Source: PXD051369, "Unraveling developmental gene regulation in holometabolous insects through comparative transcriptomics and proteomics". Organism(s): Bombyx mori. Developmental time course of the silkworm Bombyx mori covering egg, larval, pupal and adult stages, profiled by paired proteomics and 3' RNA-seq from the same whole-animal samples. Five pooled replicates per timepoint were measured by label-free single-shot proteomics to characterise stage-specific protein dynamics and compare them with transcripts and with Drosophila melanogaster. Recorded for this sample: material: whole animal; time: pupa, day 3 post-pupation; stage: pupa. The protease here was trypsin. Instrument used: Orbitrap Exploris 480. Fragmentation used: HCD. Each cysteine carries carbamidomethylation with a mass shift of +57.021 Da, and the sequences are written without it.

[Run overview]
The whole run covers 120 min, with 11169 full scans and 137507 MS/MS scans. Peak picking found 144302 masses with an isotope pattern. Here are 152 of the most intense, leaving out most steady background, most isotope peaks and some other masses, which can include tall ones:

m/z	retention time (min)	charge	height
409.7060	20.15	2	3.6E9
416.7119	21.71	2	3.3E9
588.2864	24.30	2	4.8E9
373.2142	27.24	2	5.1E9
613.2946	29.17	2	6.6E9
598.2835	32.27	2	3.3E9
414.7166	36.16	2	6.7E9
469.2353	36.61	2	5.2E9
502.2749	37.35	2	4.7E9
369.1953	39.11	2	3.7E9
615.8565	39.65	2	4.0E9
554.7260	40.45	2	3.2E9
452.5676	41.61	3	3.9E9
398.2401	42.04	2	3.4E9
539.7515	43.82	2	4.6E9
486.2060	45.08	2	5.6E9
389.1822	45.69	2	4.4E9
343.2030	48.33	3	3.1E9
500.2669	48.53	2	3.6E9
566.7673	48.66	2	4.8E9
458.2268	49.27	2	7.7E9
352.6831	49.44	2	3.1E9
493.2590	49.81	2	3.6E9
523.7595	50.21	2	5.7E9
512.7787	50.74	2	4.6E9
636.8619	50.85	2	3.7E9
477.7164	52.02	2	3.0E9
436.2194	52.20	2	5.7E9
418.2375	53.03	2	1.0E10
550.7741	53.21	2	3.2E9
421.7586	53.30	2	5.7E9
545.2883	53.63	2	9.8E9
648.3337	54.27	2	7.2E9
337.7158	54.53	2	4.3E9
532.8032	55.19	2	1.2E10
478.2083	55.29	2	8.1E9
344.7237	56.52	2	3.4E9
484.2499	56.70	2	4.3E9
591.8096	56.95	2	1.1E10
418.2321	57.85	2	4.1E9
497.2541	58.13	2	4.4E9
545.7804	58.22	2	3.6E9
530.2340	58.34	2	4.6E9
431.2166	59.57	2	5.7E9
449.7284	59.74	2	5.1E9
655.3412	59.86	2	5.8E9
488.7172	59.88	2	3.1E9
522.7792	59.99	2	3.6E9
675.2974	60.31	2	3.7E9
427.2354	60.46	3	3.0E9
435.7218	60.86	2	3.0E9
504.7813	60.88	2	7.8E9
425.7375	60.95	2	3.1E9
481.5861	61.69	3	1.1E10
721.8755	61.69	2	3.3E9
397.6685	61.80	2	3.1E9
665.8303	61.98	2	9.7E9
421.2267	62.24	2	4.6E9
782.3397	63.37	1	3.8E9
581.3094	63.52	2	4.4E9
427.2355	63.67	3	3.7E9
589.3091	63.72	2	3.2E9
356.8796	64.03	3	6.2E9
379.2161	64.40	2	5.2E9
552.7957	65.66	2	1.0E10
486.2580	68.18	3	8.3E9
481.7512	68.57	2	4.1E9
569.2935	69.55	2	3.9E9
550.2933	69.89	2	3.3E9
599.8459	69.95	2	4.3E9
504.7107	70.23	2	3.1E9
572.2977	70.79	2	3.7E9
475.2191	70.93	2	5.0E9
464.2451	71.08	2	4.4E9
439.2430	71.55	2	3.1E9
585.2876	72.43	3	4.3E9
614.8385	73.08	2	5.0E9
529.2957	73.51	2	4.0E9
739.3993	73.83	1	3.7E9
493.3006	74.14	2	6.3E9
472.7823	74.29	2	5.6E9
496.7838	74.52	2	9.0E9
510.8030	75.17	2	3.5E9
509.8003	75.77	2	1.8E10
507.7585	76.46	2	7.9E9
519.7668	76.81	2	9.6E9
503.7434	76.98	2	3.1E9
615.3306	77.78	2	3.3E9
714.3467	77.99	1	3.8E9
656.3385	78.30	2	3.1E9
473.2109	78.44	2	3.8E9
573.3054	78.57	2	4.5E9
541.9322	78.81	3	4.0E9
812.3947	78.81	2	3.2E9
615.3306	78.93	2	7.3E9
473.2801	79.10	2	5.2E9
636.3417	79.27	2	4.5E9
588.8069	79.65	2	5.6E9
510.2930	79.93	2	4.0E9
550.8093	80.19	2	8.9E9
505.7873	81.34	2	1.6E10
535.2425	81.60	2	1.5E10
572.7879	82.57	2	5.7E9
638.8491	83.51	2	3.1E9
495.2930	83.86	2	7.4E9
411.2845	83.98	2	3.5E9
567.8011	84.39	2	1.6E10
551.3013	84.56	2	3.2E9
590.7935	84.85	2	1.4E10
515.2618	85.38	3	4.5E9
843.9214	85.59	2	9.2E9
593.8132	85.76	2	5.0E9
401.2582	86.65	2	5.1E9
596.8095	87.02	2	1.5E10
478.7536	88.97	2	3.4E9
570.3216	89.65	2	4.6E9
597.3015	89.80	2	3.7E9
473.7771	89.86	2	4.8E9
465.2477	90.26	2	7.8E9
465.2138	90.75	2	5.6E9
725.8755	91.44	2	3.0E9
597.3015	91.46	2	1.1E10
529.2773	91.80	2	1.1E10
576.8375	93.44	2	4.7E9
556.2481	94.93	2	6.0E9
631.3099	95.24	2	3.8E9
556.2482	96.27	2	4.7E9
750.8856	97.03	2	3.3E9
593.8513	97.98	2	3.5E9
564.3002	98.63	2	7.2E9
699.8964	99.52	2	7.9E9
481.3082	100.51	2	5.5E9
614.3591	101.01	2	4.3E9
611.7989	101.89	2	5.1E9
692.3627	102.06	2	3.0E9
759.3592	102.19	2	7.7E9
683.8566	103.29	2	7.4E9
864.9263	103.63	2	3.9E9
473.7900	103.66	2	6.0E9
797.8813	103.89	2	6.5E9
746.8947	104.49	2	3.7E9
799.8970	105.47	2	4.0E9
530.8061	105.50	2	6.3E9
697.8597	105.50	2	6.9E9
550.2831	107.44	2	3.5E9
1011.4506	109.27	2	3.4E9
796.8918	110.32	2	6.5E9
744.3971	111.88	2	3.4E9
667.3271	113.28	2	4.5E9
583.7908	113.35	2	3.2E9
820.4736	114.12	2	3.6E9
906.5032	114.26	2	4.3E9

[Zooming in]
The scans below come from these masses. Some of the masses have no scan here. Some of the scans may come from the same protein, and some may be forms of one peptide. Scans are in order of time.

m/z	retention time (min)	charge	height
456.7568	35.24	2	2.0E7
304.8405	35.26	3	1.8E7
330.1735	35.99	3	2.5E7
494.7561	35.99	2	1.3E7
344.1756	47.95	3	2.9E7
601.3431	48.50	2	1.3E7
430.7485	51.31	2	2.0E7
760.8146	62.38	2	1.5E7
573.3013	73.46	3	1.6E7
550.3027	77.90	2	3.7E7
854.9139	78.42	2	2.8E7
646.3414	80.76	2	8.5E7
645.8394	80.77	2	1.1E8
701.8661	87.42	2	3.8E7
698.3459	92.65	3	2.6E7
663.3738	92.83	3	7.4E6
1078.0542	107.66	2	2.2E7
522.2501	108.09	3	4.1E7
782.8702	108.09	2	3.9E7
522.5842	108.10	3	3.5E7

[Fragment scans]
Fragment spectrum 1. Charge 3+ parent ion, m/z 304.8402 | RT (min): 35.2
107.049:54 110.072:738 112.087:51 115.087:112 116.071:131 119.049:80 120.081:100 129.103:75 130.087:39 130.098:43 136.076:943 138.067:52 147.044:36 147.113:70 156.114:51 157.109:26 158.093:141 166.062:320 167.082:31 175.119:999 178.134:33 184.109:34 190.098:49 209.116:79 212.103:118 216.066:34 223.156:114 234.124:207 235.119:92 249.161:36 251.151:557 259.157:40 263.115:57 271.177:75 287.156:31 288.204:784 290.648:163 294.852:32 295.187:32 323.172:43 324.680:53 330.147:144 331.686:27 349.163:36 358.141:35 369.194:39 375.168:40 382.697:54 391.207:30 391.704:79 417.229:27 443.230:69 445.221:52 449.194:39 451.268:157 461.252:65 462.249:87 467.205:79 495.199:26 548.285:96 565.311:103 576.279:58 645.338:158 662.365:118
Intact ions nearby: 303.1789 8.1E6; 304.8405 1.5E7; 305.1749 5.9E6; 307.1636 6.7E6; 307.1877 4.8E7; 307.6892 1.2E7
Sequence: IHPNYLR
Posterior probability: 0.99
Source protein: Chitooligosaccharidolytic beta-N-acetylglucosaminidase (100038345, A0A8R2GC04)
Annotated peaks: y1 175.119; imm. Y 136.076; y2 288.204; imm. H 110.072; b2 251.151; y5-NH3 645.338; y3 451.268; y1-NH3 158.093; y5 662.365; int(PN) 212.103; a2 223.156; y4 565.311; y4-NH3 548.285; int(HP) 235.119; b4 462.249; y6-NH3 2+ 391.704; y2-NH3 271.177; b4-NH3 445.221; imm. R-NH3 112.087; y5-NH3 2+ 323.172; int(PNY) 375.168; int(HPN) 349.163; int(PN-CO) 184.109; y5 2+ 331.686; y1-H2O 157.109

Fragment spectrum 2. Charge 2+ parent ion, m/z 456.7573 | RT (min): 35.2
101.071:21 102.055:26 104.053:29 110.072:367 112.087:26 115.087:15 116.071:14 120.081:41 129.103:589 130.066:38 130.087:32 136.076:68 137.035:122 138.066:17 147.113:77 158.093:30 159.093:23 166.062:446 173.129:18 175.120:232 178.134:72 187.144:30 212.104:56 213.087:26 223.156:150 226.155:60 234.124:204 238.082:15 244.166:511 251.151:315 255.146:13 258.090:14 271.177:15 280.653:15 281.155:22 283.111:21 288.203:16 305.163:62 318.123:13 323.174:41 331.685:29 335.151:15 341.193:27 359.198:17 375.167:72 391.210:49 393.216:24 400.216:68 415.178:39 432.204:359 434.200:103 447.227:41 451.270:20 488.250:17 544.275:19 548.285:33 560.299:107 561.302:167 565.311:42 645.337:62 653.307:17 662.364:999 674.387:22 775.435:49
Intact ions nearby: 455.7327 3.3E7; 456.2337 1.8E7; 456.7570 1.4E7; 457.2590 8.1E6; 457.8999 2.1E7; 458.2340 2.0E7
Same neutral mass as scan 1, in a different charge state and at about the same time. The peaks in common include that scan's b2, y1, y2, y3, y4, y5 and y5 2+.
Sequence: IHPNYLR
Posterior probability: 0.99
Source protein: Chitooligosaccharidolytic beta-N-acetylglucosaminidase (100038345, A0A8R2GC04)
Annotated peaks: y5 662.364; imm. H 110.072; b2 251.151; y1 175.120; a2 223.156; int(PNY) 375.167; imm. Y 136.076; y6 2+ 400.216; y5-NH3 645.337; y4 565.311; y5-NH3 2+ 323.174; y4-NH3 548.285; y1-NH3 158.093; y5 2+ 331.685; imm. R-NH3 112.087; y3 451.270; int(PNYL) 488.250; y2 288.203; y2-NH3 271.177

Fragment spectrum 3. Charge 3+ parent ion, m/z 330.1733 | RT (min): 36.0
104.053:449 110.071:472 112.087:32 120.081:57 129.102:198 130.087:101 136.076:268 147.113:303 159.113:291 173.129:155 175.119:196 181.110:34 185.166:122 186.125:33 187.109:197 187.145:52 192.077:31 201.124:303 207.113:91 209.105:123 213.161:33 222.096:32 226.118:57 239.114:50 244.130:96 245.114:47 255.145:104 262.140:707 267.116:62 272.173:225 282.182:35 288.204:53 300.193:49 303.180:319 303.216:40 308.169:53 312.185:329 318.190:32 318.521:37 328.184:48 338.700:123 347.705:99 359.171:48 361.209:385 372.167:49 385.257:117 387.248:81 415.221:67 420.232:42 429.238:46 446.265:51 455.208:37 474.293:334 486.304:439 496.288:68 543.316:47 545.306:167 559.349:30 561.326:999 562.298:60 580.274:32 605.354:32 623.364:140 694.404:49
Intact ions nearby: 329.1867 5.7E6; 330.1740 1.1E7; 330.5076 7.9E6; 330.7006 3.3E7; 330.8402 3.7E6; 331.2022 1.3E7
Sequence: MYAHTLPR
Posterior probability: 0.99
Source protein: Chitooligosaccharidolytic beta-N-acetylglucosaminidase (100038345, A0A8R2GC04)
Annotated peaks: imm. H 110.071; imm. M 104.053; y4 486.304; y5 2+ 312.185; y5-H2O 2+ 303.180; imm. Y 136.076; y2 272.173; y1 175.119; y5 623.364; y6-H2O 2+ 338.700; y3 385.257; y2-NH3 255.145; y6 2+ 347.705; a2 267.116; int(YAH) 372.167; y6 694.404; b6 2+ 359.171; y7 2+ 429.238; y7-H2O 2+ 420.232; y5-H2O 605.354; imm. R-NH3 112.087

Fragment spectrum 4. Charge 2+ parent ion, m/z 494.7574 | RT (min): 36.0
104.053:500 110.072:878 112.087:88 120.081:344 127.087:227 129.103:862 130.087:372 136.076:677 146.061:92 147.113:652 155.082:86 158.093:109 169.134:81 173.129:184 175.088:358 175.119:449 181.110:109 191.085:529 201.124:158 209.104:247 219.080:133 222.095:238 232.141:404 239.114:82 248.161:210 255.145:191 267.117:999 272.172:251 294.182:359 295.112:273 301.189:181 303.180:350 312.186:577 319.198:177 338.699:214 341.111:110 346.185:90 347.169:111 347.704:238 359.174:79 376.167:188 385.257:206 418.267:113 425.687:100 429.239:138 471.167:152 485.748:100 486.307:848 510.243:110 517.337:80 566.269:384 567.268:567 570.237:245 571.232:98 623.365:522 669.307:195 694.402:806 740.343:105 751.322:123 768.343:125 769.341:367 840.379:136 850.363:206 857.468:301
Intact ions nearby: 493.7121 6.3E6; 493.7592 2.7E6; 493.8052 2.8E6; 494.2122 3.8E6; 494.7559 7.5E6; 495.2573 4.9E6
Same neutral mass as scan 3, at another charge and at about the same time. Shared peaks include scan 3's y2, y3, y4, y5, y5 2+, y6, y6 2+ and y7 2+.
Sequence: MYAHTLPR
Posterior probability: 0.99
Source protein: Chitooligosaccharidolytic beta-N-acetylglucosaminidase (100038345, A0A8R2GC04)
Annotated peaks: a2 267.117; imm. H 110.072; y4 486.307; y6 694.402; imm. Y 136.076; y5 2+ 312.186; y5 623.365; imm. M 104.053; y1 175.119; y5-H2O 2+ 303.180; y7 857.468; b2 295.112; y2 272.172; int(AH) 209.104; y6 2+ 347.704; y6-H2O 2+ 338.699; y3 385.257; y2-NH3 255.145; y7 2+ 429.239; y1-NH3 158.093; int(AH-CO) 181.110; parent-H2O 2+ 485.748; imm. R-NH3 112.087; int(HT) 239.114; b6 2+ 359.174

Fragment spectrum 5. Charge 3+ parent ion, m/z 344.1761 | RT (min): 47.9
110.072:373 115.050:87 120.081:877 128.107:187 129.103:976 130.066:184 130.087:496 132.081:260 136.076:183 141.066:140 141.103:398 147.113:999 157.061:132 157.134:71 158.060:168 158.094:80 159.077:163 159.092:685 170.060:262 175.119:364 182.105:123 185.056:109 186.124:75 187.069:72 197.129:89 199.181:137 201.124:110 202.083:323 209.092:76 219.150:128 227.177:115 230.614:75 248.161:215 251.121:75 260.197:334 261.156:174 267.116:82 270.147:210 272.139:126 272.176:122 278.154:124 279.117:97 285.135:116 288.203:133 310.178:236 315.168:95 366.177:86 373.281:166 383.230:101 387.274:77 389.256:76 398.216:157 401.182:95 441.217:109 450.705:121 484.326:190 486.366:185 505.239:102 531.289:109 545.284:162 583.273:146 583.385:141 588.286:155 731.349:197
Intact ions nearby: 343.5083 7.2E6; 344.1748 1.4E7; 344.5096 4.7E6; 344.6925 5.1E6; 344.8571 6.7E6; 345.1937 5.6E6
Sequence: LWGEFHNK
Posterior probability: 0.99
Source protein: Chitooligosaccharidolytic beta-N-acetylglucosaminidase (100038345, A0A8R2GC04)
Annotated peaks: y1 147.113; y1-H2O 129.103; imm. F 120.081; imm. W 159.092; y1-NH3 130.087; imm. H 110.072; y6 731.349; y2 261.156; y4 545.284; y3 398.216; a2 272.176; y7-NH3 2+ 450.705; y6 2+ 366.177

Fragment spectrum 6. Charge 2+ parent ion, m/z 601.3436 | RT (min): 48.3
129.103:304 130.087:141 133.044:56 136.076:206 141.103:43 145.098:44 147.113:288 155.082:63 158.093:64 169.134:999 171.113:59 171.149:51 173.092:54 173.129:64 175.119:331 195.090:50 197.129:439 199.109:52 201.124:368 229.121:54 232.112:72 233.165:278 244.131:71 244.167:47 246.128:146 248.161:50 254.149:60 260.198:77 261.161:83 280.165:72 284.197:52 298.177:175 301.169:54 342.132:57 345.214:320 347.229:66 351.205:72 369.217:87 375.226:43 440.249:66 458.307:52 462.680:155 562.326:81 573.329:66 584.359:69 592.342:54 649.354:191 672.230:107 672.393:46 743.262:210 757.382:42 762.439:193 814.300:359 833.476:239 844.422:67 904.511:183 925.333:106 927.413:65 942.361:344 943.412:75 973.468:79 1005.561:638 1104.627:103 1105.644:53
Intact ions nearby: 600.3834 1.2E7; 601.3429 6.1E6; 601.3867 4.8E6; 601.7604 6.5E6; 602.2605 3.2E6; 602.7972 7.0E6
Sequence: PVTAALSSQTVK
Posterior probability: 0.99
Source protein: Chitooligosaccharidolytic beta-N-acetylglucosaminidase (100038345, A0A8R2GC04)
Annotated peaks: a2 169.134; y10 1005.561; b2 197.129; int(VT) 201.124; y1-H2O 129.103; y1 147.113; y8 833.476; y7 762.439; y6 649.354; y9 904.511; b3 298.177; y1-NH3 130.087; y11 1104.627; b4 369.217; y5 562.326; b4-H2O 351.205; b3-H2O 280.165; int(TAA) 244.131; y3 347.229; b5 440.249; int(VT-CO) 173.129; int(TA-H2O) 155.082; parent-H2O 2+ 592.342; int(TA) 173.092; int(TA-CO) 145.098

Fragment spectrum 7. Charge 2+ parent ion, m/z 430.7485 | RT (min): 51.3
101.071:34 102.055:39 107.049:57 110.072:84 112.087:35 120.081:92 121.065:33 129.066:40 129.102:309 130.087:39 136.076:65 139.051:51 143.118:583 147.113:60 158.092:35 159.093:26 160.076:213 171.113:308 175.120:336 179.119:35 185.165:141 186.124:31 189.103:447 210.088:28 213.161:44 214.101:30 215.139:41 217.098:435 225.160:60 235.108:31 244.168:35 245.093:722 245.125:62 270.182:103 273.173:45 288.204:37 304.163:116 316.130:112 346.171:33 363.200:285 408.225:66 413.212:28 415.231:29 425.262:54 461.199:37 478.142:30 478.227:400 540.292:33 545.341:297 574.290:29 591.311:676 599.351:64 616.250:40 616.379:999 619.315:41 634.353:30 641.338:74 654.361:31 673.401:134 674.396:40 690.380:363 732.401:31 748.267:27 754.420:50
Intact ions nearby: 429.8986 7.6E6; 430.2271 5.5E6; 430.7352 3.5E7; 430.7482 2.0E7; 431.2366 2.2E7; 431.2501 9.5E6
Sequence: GLVLDTSR
Posterior probability: 0.90
Source protein: Chitooligosaccharidolytic beta-N-acetylglucosaminidase (100038345, A0A8R2GC04)
Annotated peaks: y5 591.311; a2 143.118; y4 478.227; y6 690.380; y1 175.120; b2 171.113; y3 363.200; b3 270.182; y2-NH3 245.125; y4-NH3 461.199; imm. R-NH3 112.087; y1-NH3 158.092; y3-NH3 346.171; y5-NH3 574.290

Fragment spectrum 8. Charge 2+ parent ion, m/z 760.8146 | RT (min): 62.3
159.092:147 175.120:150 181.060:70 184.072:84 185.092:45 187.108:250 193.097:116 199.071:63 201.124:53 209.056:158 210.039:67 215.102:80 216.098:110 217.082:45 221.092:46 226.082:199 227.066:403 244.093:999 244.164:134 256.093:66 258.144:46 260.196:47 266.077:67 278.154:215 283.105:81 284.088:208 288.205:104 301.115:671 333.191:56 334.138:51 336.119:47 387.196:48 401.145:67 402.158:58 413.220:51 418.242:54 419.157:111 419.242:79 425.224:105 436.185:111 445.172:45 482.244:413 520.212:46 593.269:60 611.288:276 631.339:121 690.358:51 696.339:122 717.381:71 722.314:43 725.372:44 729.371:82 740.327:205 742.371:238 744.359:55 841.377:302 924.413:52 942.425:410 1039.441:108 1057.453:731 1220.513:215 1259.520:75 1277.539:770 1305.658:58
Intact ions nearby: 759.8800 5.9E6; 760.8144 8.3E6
Sequence: DQGYDTTEEGFMK
Posterior probability: 0.99
Source protein: Chitooligosaccharidolytic beta-N-acetylglucosaminidase (100038345, A0A8R2GC04)
Annotated peaks: b2 244.093; y11 1277.539; y9 1057.453; b3 301.115; y4 482.244; y8 942.425; b2-NH3 227.066; y7 841.377; y5 611.288; y2 278.154; y10 1220.513; b3-NH3 284.088; y6 740.327; b2-H2O 226.082; int(GY-CO) 193.097; a2 216.098; y9-H2O 1039.441; y3 425.224; b3-H2O 283.105; y11-H2O 1259.520; int(DT-H2O) 199.071; y8-H2O 924.413; int(EGF) 334.138; int(GYD) 336.119; int(GY) 221.092; int(DT) 217.082; y6-H2O 722.314

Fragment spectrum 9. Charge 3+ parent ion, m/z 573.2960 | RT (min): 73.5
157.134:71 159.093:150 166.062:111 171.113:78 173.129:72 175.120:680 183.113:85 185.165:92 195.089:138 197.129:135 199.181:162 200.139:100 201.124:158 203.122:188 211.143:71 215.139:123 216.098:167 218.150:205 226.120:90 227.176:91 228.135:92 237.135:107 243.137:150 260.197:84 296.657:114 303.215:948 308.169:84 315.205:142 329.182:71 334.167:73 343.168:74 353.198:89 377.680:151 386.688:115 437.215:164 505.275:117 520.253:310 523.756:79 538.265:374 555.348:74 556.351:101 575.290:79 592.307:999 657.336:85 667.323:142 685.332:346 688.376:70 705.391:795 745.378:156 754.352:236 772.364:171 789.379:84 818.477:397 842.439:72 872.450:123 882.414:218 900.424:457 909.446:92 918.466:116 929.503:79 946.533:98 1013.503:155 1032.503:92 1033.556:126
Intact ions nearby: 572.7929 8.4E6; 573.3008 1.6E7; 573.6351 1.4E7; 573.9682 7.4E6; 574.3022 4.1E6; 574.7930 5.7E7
Sequence: HGLETFSQLISSDKR
Posterior probability: 0.90
Source protein: Chitooligosaccharidolytic beta-N-acetylglucosaminidase (100038345, A0A8R2GC04)
Annotated peaks: y5 592.307; y2 303.215; y6 705.391; y1 175.120; b8 900.424; y7 818.477; b5 538.265; b6 685.332; b5-H2O 520.253; b7-H2O 754.352; b8-H2O 882.414; b7 772.364; int(SQ) 216.098; b4 437.215; int(LI-CO) 199.181; int(IS) 201.124; b9 1013.503; b7-H2O 2+ 377.680; int(LE) 243.137; b6-H2O 667.323; b2 195.089; y9 1033.556; int(LE-CO) 215.139; y4 505.275; b7 2+ 386.688; y5 2+ 296.657; y8 946.533; int(LI) 227.176; y6 2+ 353.198; int(IS-H2O) 183.113; a6 657.336; b3 308.169; y8-NH3 929.503; int(GL) 171.113; b6 2+ 343.168; b6-H2O 2+ 334.167; int(IS-CO) 173.129; int(SQL) 329.182

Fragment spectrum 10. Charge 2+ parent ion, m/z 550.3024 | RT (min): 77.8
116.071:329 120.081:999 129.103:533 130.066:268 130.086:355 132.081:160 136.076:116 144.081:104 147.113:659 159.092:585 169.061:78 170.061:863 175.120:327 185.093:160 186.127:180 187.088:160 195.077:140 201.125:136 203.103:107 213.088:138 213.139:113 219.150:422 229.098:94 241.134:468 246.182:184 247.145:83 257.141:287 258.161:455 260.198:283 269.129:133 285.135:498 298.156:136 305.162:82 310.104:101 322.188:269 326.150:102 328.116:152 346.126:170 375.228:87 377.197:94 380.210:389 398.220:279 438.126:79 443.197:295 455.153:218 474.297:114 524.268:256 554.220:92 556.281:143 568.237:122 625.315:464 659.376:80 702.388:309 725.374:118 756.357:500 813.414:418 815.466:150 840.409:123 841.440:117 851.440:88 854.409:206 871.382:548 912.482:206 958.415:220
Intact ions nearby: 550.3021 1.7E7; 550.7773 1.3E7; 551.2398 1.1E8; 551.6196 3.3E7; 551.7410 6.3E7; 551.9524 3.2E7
Sequence: HFIPMVDIK
Posterior probability: 0.99
Source protein: Chitooligosaccharidolytic beta-N-acetylglucosaminidase (100038345, A0A8R2GC04)
Annotated peaks: imm. F 120.081; y1 147.113; y1-H2O 129.103; b2 285.135; b3-H2O 380.210; y1-NH3 130.086; y6 702.388; int(PMVD) 443.197; a2 257.141; y2 260.198; b3 398.220; y7 815.466; int(PMVDI) 556.281; b7 840.409; y4 474.297; y3 375.228

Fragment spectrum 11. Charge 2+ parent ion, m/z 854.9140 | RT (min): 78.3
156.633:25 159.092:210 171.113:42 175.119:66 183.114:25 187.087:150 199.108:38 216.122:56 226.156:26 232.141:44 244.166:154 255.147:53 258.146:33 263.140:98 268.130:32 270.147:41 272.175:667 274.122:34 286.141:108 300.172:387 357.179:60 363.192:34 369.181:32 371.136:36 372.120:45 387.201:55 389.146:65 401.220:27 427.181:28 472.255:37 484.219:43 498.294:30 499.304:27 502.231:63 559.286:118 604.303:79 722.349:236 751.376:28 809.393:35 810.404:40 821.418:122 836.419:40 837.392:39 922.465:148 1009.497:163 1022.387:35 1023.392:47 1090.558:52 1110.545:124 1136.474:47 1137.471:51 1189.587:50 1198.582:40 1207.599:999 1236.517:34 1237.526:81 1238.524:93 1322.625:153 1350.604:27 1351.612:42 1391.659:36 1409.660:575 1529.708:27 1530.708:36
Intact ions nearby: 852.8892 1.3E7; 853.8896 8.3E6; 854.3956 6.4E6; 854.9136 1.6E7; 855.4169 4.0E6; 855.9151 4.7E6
Sequence: LWSDPTSTVYSAEPR
Posterior probability: 0.99
Source protein: Chitooligosaccharidolytic beta-N-acetylglucosaminidase (100038345, A0A8R2GC04)
Annotated peaks: y11 1207.599; y2 272.175; y13 1409.660; b2 300.172; y6 722.349; imm. W 159.092; y9 1009.497; y12 1322.625; y8 922.465; y10 1110.545; y7 821.418; y5 559.286; int(PTS) 286.141; int(VY) 263.140; y11 2+ 604.303; y1 175.119; int(WSD) 389.146; b4 502.231; b3 387.201; y2-NH3 255.147; y11-H2O 1189.587; b4-H2O 484.219; int(PT-CO) 171.113; int(PT) 199.108; y4 472.255; y13-H2O 1391.659; int(WSD-H2O) 371.136; int(WS) 274.122; int(PTS-H2O) 268.130

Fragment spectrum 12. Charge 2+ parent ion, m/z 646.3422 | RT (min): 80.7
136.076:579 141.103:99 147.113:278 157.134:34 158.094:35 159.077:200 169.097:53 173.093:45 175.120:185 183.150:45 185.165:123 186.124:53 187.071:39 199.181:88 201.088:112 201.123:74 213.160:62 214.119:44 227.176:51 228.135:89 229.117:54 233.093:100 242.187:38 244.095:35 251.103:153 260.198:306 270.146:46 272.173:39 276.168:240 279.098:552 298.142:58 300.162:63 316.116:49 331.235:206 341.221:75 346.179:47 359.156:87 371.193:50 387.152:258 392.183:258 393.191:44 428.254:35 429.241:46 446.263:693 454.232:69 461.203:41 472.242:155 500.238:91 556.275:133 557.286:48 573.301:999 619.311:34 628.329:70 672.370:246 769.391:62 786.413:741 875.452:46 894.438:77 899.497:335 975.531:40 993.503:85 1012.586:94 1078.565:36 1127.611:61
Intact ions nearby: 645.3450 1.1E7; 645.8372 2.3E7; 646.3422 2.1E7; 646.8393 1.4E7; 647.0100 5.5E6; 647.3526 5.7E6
Sequence: YDLLNVPAETR at M+1
Posterior probability: 0.99
Source protein: Chitooligosaccharidolytic beta-N-acetylglucosaminidase (100038345, A0A8R2GC04)
Annotated peaks: y5 573.301; y7 786.413; imm. Y 136.076; b2 279.098; y8 899.497; b3 392.183; y6 672.370; y2 276.168; y1 175.120; a2 251.103; y5-NH3 556.275; int(AE) 201.088; int(PA-CO) 141.103; y9 1012.586; int(LN) 228.135; int(LL-CO) 199.181; int(LLN) 341.221; int(DL-CO) 201.123; y7-NH3 769.391; y10 1127.611; int(PAE) 298.142; int(DL) 229.117; int(NV-CO) 186.124; int(PA) 169.097; int(LL) 227.176; int(AE-CO) 173.093; int(NV) 214.119; y1-NH3 158.094; b5 619.311

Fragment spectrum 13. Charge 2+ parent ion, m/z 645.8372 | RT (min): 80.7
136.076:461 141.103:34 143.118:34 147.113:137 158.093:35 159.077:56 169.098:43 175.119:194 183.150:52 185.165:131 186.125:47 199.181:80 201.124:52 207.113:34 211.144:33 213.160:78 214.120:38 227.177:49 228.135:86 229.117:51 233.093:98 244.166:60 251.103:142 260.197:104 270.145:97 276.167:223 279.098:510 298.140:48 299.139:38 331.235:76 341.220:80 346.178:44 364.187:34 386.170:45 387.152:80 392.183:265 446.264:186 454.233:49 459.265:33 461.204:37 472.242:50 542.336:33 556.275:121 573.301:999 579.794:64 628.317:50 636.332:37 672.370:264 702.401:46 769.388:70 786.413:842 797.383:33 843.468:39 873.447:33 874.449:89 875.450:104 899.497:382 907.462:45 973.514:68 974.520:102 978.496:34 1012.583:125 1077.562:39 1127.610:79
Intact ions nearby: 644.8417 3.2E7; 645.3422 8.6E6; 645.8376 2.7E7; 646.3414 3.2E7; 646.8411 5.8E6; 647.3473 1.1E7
Sequence: YDLLNVPAETR
Posterior probability: 0.99
Source protein: Chitooligosaccharidolytic beta-N-acetylglucosaminidase (100038345, A0A8R2GC04)
Annotated peaks: y5 573.301; y7 786.413; b2 279.098; imm. Y 136.076; y8 899.497; b3 392.183; y6 672.370; y2 276.167; y1 175.119; a2 251.103; y9 1012.583; y5-NH3 556.275; int(LN) 228.135; int(LLN) 341.220; int(LL-CO) 199.181; y10 1127.610; y7-NH3 769.388; int(DL-CO) 201.124; int(DL) 229.117; int(LL) 227.177; int(PAE) 298.140; int(NV-CO) 186.125; int(PA) 169.098; int(NV) 214.120; y1-NH3 158.093; int(PA-CO) 141.103; a3 364.187

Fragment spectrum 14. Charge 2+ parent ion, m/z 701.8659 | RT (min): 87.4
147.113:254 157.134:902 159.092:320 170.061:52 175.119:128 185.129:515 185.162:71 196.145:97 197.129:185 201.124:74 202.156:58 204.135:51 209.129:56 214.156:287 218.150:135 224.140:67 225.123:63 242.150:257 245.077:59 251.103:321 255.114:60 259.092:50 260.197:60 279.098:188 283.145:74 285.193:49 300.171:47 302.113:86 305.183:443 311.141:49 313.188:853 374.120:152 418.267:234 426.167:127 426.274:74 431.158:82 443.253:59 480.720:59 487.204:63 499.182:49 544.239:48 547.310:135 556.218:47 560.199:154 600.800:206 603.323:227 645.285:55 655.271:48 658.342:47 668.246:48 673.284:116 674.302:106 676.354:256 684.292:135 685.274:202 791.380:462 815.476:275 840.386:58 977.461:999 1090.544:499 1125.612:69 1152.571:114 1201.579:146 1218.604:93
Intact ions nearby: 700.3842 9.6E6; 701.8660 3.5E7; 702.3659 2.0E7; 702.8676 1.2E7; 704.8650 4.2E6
Sequence: ALQIWDEEISAK
Posterior probability: 0.99
Source protein: Chitooligosaccharidolytic beta-N-acetylglucosaminidase (100038345, A0A8R2GC04)
Annotated peaks: y8 977.461; a2 157.134; b3 313.188; b2 185.129; y9 1090.544; y7 791.380; y3 305.183; imm. W 159.092; int(LQ-CO) 214.156; int(LQ) 242.150; y6 676.354; y1 147.113; y4 418.267; y10-H2O 2+ 600.800; int(WDEE) 560.199; int(DEE) 374.120; y10-NH3 1201.579; y5 547.310; y2 218.150; y10 1218.604; int(WD) 302.113; int(WDE) 431.158; y2-NH3 201.124; b4 426.274; int(DEEI) 487.204; y8-NH3 2+ 480.720; int(DE) 245.077; int(EE) 259.092; a3 285.193; int(IWDE) 544.239; int(IW) 300.171; y6-H2O 658.342
Looks chimeric with: YDFYLVSQNVR, charge 2, m/z 702.35; its peaks: y1 175.119; b2 279.098; b3 426.167; y5 603.323; y7 815.476; y9 1125.612

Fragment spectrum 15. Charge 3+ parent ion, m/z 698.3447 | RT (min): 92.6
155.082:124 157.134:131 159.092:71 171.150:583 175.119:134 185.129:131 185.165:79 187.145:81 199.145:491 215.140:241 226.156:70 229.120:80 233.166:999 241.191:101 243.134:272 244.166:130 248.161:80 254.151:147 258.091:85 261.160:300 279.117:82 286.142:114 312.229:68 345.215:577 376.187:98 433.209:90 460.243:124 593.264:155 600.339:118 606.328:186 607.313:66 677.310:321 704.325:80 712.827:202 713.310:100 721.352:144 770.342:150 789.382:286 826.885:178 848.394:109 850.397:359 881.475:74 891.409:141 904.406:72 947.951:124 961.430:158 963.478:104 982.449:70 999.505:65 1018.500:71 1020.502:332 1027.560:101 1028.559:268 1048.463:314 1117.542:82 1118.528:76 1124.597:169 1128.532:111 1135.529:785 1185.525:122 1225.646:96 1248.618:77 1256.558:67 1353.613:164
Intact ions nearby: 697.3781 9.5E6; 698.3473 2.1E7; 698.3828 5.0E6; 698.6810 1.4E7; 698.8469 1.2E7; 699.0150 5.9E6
Sequence: VVIEIDAPAHSGN(+0.98)GWQWGR
Posterior probability: 0.99
Source protein: Chitooligosaccharidolytic beta-N-acetylglucosaminidase (100038345, A0A8R2GC04)
Annotated peaks: a2 171.150; b2 199.145; y12 2+ 677.310; y9 1048.463; y6 789.382; y13 2+ 712.827; y15 2+ 826.885; y12 1353.613; y8 961.430; y10 2+ 593.264; y14 2+ 770.342; y16 2+ 891.409; y1 175.119; y17 2+ 947.951; y10 1185.525; b10-H2O 1027.560; y7 904.406; imm. W 159.092; b3 312.229; y11 1256.558

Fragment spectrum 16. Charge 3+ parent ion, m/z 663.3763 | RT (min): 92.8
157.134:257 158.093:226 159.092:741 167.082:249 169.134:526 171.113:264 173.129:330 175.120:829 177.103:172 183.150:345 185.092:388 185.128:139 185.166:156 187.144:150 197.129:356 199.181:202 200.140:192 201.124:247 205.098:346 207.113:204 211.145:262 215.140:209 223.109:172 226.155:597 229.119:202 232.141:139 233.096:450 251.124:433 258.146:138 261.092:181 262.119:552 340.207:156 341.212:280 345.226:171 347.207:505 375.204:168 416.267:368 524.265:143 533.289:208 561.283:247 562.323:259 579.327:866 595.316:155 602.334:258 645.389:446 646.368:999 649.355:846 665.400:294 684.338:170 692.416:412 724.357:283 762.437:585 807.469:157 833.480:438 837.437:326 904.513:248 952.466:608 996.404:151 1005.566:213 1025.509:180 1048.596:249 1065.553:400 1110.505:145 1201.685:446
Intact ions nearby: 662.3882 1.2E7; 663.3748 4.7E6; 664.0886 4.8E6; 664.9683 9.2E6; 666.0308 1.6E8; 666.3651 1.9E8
Sequence: FGGIWPKPVTAALSSQTVK at M+1
Posterior probability: 0.99
Source protein: Chitooligosaccharidolytic beta-N-acetylglucosaminidase (100038345, A0A8R2GC04)
Annotated peaks: y6 649.355; imm. W 159.092; y7 762.437; b3 262.119; a4 347.207; y12 1201.685; y8 833.480; b2 205.098; y13 2+ 665.400; y5 562.323; y9 904.513; b5 561.283; y10 1005.566; a5 533.289; a2 177.103; b4 375.204

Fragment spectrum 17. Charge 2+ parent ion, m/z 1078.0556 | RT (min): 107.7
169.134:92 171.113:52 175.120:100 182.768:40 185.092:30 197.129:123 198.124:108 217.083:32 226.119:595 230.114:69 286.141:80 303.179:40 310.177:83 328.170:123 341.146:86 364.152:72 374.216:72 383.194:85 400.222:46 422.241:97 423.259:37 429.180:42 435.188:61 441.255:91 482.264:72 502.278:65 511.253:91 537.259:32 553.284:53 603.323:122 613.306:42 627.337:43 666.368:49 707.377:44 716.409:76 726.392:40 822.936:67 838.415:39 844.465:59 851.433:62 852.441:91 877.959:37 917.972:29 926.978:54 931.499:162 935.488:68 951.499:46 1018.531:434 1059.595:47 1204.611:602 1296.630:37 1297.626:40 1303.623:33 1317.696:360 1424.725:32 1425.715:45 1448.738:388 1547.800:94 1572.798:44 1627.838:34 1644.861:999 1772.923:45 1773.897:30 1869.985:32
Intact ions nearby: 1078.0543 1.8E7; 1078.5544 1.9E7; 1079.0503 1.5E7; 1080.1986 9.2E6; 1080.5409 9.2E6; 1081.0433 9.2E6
Sequence: GLDPQPVMLWSSQLTQAQR
Posterior probability: 0.99
Source protein: Chitooligosaccharidolytic beta-N-acetylglucosaminidase (100038345, A0A8R2GC04)
Annotated peaks: y14 1644.861; y10 1204.611; int(PQ) 226.119; y9 1018.531; y12 1448.738; y11 1317.696; y8 931.499; int(PVM) 328.170; int(PV) 197.129; y5 603.323; int(PQ-CO) 198.124; y1 175.120; int(PQPV) 422.241; y13 1547.800; int(PV-CO) 169.134; int(PVML) 441.255; b5 511.253; int(DPQ) 341.146; b4 383.194; b3 286.141; y6 716.409; y3 374.216; int(TQ) 230.114; y16 2+ 935.488; y14 2+ 822.936; y4 502.278; y7 844.465; y16-NH3 2+ 926.978; int(PQPVM) 553.284; b2 171.113; int(PQPVML) 666.368; b9 951.499; y15 1772.923; b7 707.377; int(PVMLW) 627.337; y2 303.179; b8 838.415; y15-H2O 2+ 877.959; y14-NH3 1627.838; y16 1869.985

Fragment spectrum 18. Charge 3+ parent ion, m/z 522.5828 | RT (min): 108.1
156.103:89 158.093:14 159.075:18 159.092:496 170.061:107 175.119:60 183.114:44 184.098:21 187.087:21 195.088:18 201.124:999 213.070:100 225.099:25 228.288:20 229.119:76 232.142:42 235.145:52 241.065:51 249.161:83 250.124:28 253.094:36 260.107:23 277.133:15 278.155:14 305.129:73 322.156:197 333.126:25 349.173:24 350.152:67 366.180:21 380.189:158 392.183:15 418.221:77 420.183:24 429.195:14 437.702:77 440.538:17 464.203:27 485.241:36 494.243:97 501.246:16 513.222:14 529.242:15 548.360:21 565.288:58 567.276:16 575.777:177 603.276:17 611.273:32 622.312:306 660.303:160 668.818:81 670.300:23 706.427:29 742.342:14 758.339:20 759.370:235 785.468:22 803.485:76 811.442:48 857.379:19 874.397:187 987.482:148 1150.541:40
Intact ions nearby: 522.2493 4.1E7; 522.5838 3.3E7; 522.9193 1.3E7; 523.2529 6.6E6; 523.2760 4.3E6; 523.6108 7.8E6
Sequence: DIWYLDHGFWGR at M+1
Posterior probability: 0.99
Source protein: Chitooligosaccharidolytic beta-N-acetylglucosaminidase (100038345, A0A8R2GC04)
Annotated peaks: a2 201.124; imm. W 159.092; y5 622.312; y6 759.370; int(WY-CO) 322.156; y7 874.397; y9 2+ 575.777; y10-NH3 2+ 660.303; y6 2+ 380.189; y8 987.482; y8 2+ 494.243; y10 2+ 668.818; y3 418.221; y7 2+ 437.702; b2 229.119; int(WY) 350.152; y1 175.119; y4 565.288; y2 232.142; y9 1150.541; int(DH) 253.094; y8-H2O 2+ 485.241; int(DH-CO) 225.099; int(LDH) 366.180; int(HG) 195.088; int(YLDH) 529.242; int(YLD) 392.183; y6-NH3 742.342; y1-NH3 158.093

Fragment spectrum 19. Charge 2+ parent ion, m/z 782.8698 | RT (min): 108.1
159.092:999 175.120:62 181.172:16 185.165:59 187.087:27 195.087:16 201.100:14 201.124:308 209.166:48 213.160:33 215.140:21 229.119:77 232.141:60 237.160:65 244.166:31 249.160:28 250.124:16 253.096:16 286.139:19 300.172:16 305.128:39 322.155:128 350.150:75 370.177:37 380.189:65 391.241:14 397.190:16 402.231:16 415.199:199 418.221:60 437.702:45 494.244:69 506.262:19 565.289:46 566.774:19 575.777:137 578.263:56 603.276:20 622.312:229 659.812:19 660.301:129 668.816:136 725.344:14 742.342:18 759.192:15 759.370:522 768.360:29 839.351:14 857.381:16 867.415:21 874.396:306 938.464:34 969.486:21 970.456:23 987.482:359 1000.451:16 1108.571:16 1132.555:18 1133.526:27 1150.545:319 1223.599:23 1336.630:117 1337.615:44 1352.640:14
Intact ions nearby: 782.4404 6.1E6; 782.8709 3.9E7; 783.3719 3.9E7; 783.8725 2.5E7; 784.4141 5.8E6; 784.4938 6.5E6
Sequence: DIWYLDHGFWGR
Posterior probability: 0.99
Source protein: Chitooligosaccharidolytic beta-N-acetylglucosaminidase (100038345, A0A8R2GC04)
Annotated peaks: imm. W 159.092; y6 759.370; y8 987.482; y9 1150.545; a2 201.124; y7 874.396; y5 622.312; b3 415.199; y9 2+ 575.777; y10 2+ 668.816; y10-NH3 2+ 660.301; int(WY-CO) 322.155; y10 1336.630; b2 229.119; int(WY) 350.150; y8 2+ 494.244; y6 2+ 380.189; y1 175.120; y2 232.141; y3 418.221; b4 578.263; y4 565.289; y7 2+ 437.702; y9-NH3 1133.526; y8-NH3 970.456; y10-H2O 2+ 659.812; y9-H2O 2+ 566.774; y6-NH3 742.342; b3-H2O 397.190; int(HG) 195.087; int(IW) 300.172; int(DH) 253.096; b8 1000.451

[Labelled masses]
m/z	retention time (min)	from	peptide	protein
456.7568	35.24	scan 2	IHPNYLR	Chitooligosaccharidolytic beta-N-acetylglucosaminidase (A0A8R2GC04)
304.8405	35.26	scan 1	IHPNYLR	Chitooligosaccharidolytic beta-N-acetylglucosaminidase (A0A8R2GC04)
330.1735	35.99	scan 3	MYAHTLPR	Chitooligosaccharidolytic beta-N-acetylglucosaminidase (A0A8R2GC04)
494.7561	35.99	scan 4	MYAHTLPR	Chitooligosaccharidolytic beta-N-acetylglucosaminidase (A0A8R2GC04)
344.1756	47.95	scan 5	LWGEFHNK	Chitooligosaccharidolytic beta-N-acetylglucosaminidase (A0A8R2GC04)
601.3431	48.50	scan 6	PVTAALSSQTVK	Chitooligosaccharidolytic beta-N-acetylglucosaminidase (A0A8R2GC04)
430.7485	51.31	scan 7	GLVLDTSR	Chitooligosaccharidolytic beta-N-acetylglucosaminidase (A0A8R2GC04)
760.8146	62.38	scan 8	DQGYDTTEEGFMK	Chitooligosaccharidolytic beta-N-acetylglucosaminidase (A0A8R2GC04)
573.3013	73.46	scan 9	HGLETFSQLISSDKR	Chitooligosaccharidolytic beta-N-acetylglucosaminidase (A0A8R2GC04)
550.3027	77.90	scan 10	HFIPMVDIK	Chitooligosaccharidolytic beta-N-acetylglucosaminidase (A0A8R2GC04)
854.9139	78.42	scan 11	LWSDPTSTVYSAEPR	Chitooligosaccharidolytic beta-N-acetylglucosaminidase (A0A8R2GC04)
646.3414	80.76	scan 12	YDLLNVPAETR at M+1	Chitooligosaccharidolytic beta-N-acetylglucosaminidase (A0A8R2GC04)
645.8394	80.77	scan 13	YDLLNVPAETR	Chitooligosaccharidolytic beta-N-acetylglucosaminidase (A0A8R2GC04)
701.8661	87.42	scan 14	ALQIWDEEISAK	Chitooligosaccharidolytic beta-N-acetylglucosaminidase (A0A8R2GC04)
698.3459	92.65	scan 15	VVIEIDAPAHSGN(+0.98)GWQWGR	Chitooligosaccharidolytic beta-N-acetylglucosaminidase (A0A8R2GC04)
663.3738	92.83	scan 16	FGGIWPKPVTAALSSQTVK at M+1	Chitooligosaccharidolytic beta-N-acetylglucosaminidase (A0A8R2GC04)
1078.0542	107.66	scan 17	GLDPQPVMLWSSQLTQAQR	Chitooligosaccharidolytic beta-N-acetylglucosaminidase (A0A8R2GC04)
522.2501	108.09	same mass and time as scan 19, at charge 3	DIWYLDHGFWGR	Chitooligosaccharidolytic beta-N-acetylglucosaminidase (A0A8R2GC04)
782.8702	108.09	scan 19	DIWYLDHGFWGR	Chitooligosaccharidolytic beta-N-acetylglucosaminidase (A0A8R2GC04)
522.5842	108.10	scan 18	DIWYLDHGFWGR at M+1	Chitooligosaccharidolytic beta-N-acetylglucosaminidase (A0A8R2GC04)

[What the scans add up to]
- Scans 1, 2, 3, 4, 5, 6, 7, 8, 9, 10, 11, 12, 13, 14, 15, 16, 17, 18 and 19: 15 peptides of Chitooligosaccharidolytic beta-N-acetylglucosaminidase (100038345, A0A8R2GC04). These scans cover residues 80-116, 192-206, 234-250, 315-333, 413-464, 503-514, 523-530 and 566-580 of its 611 residues.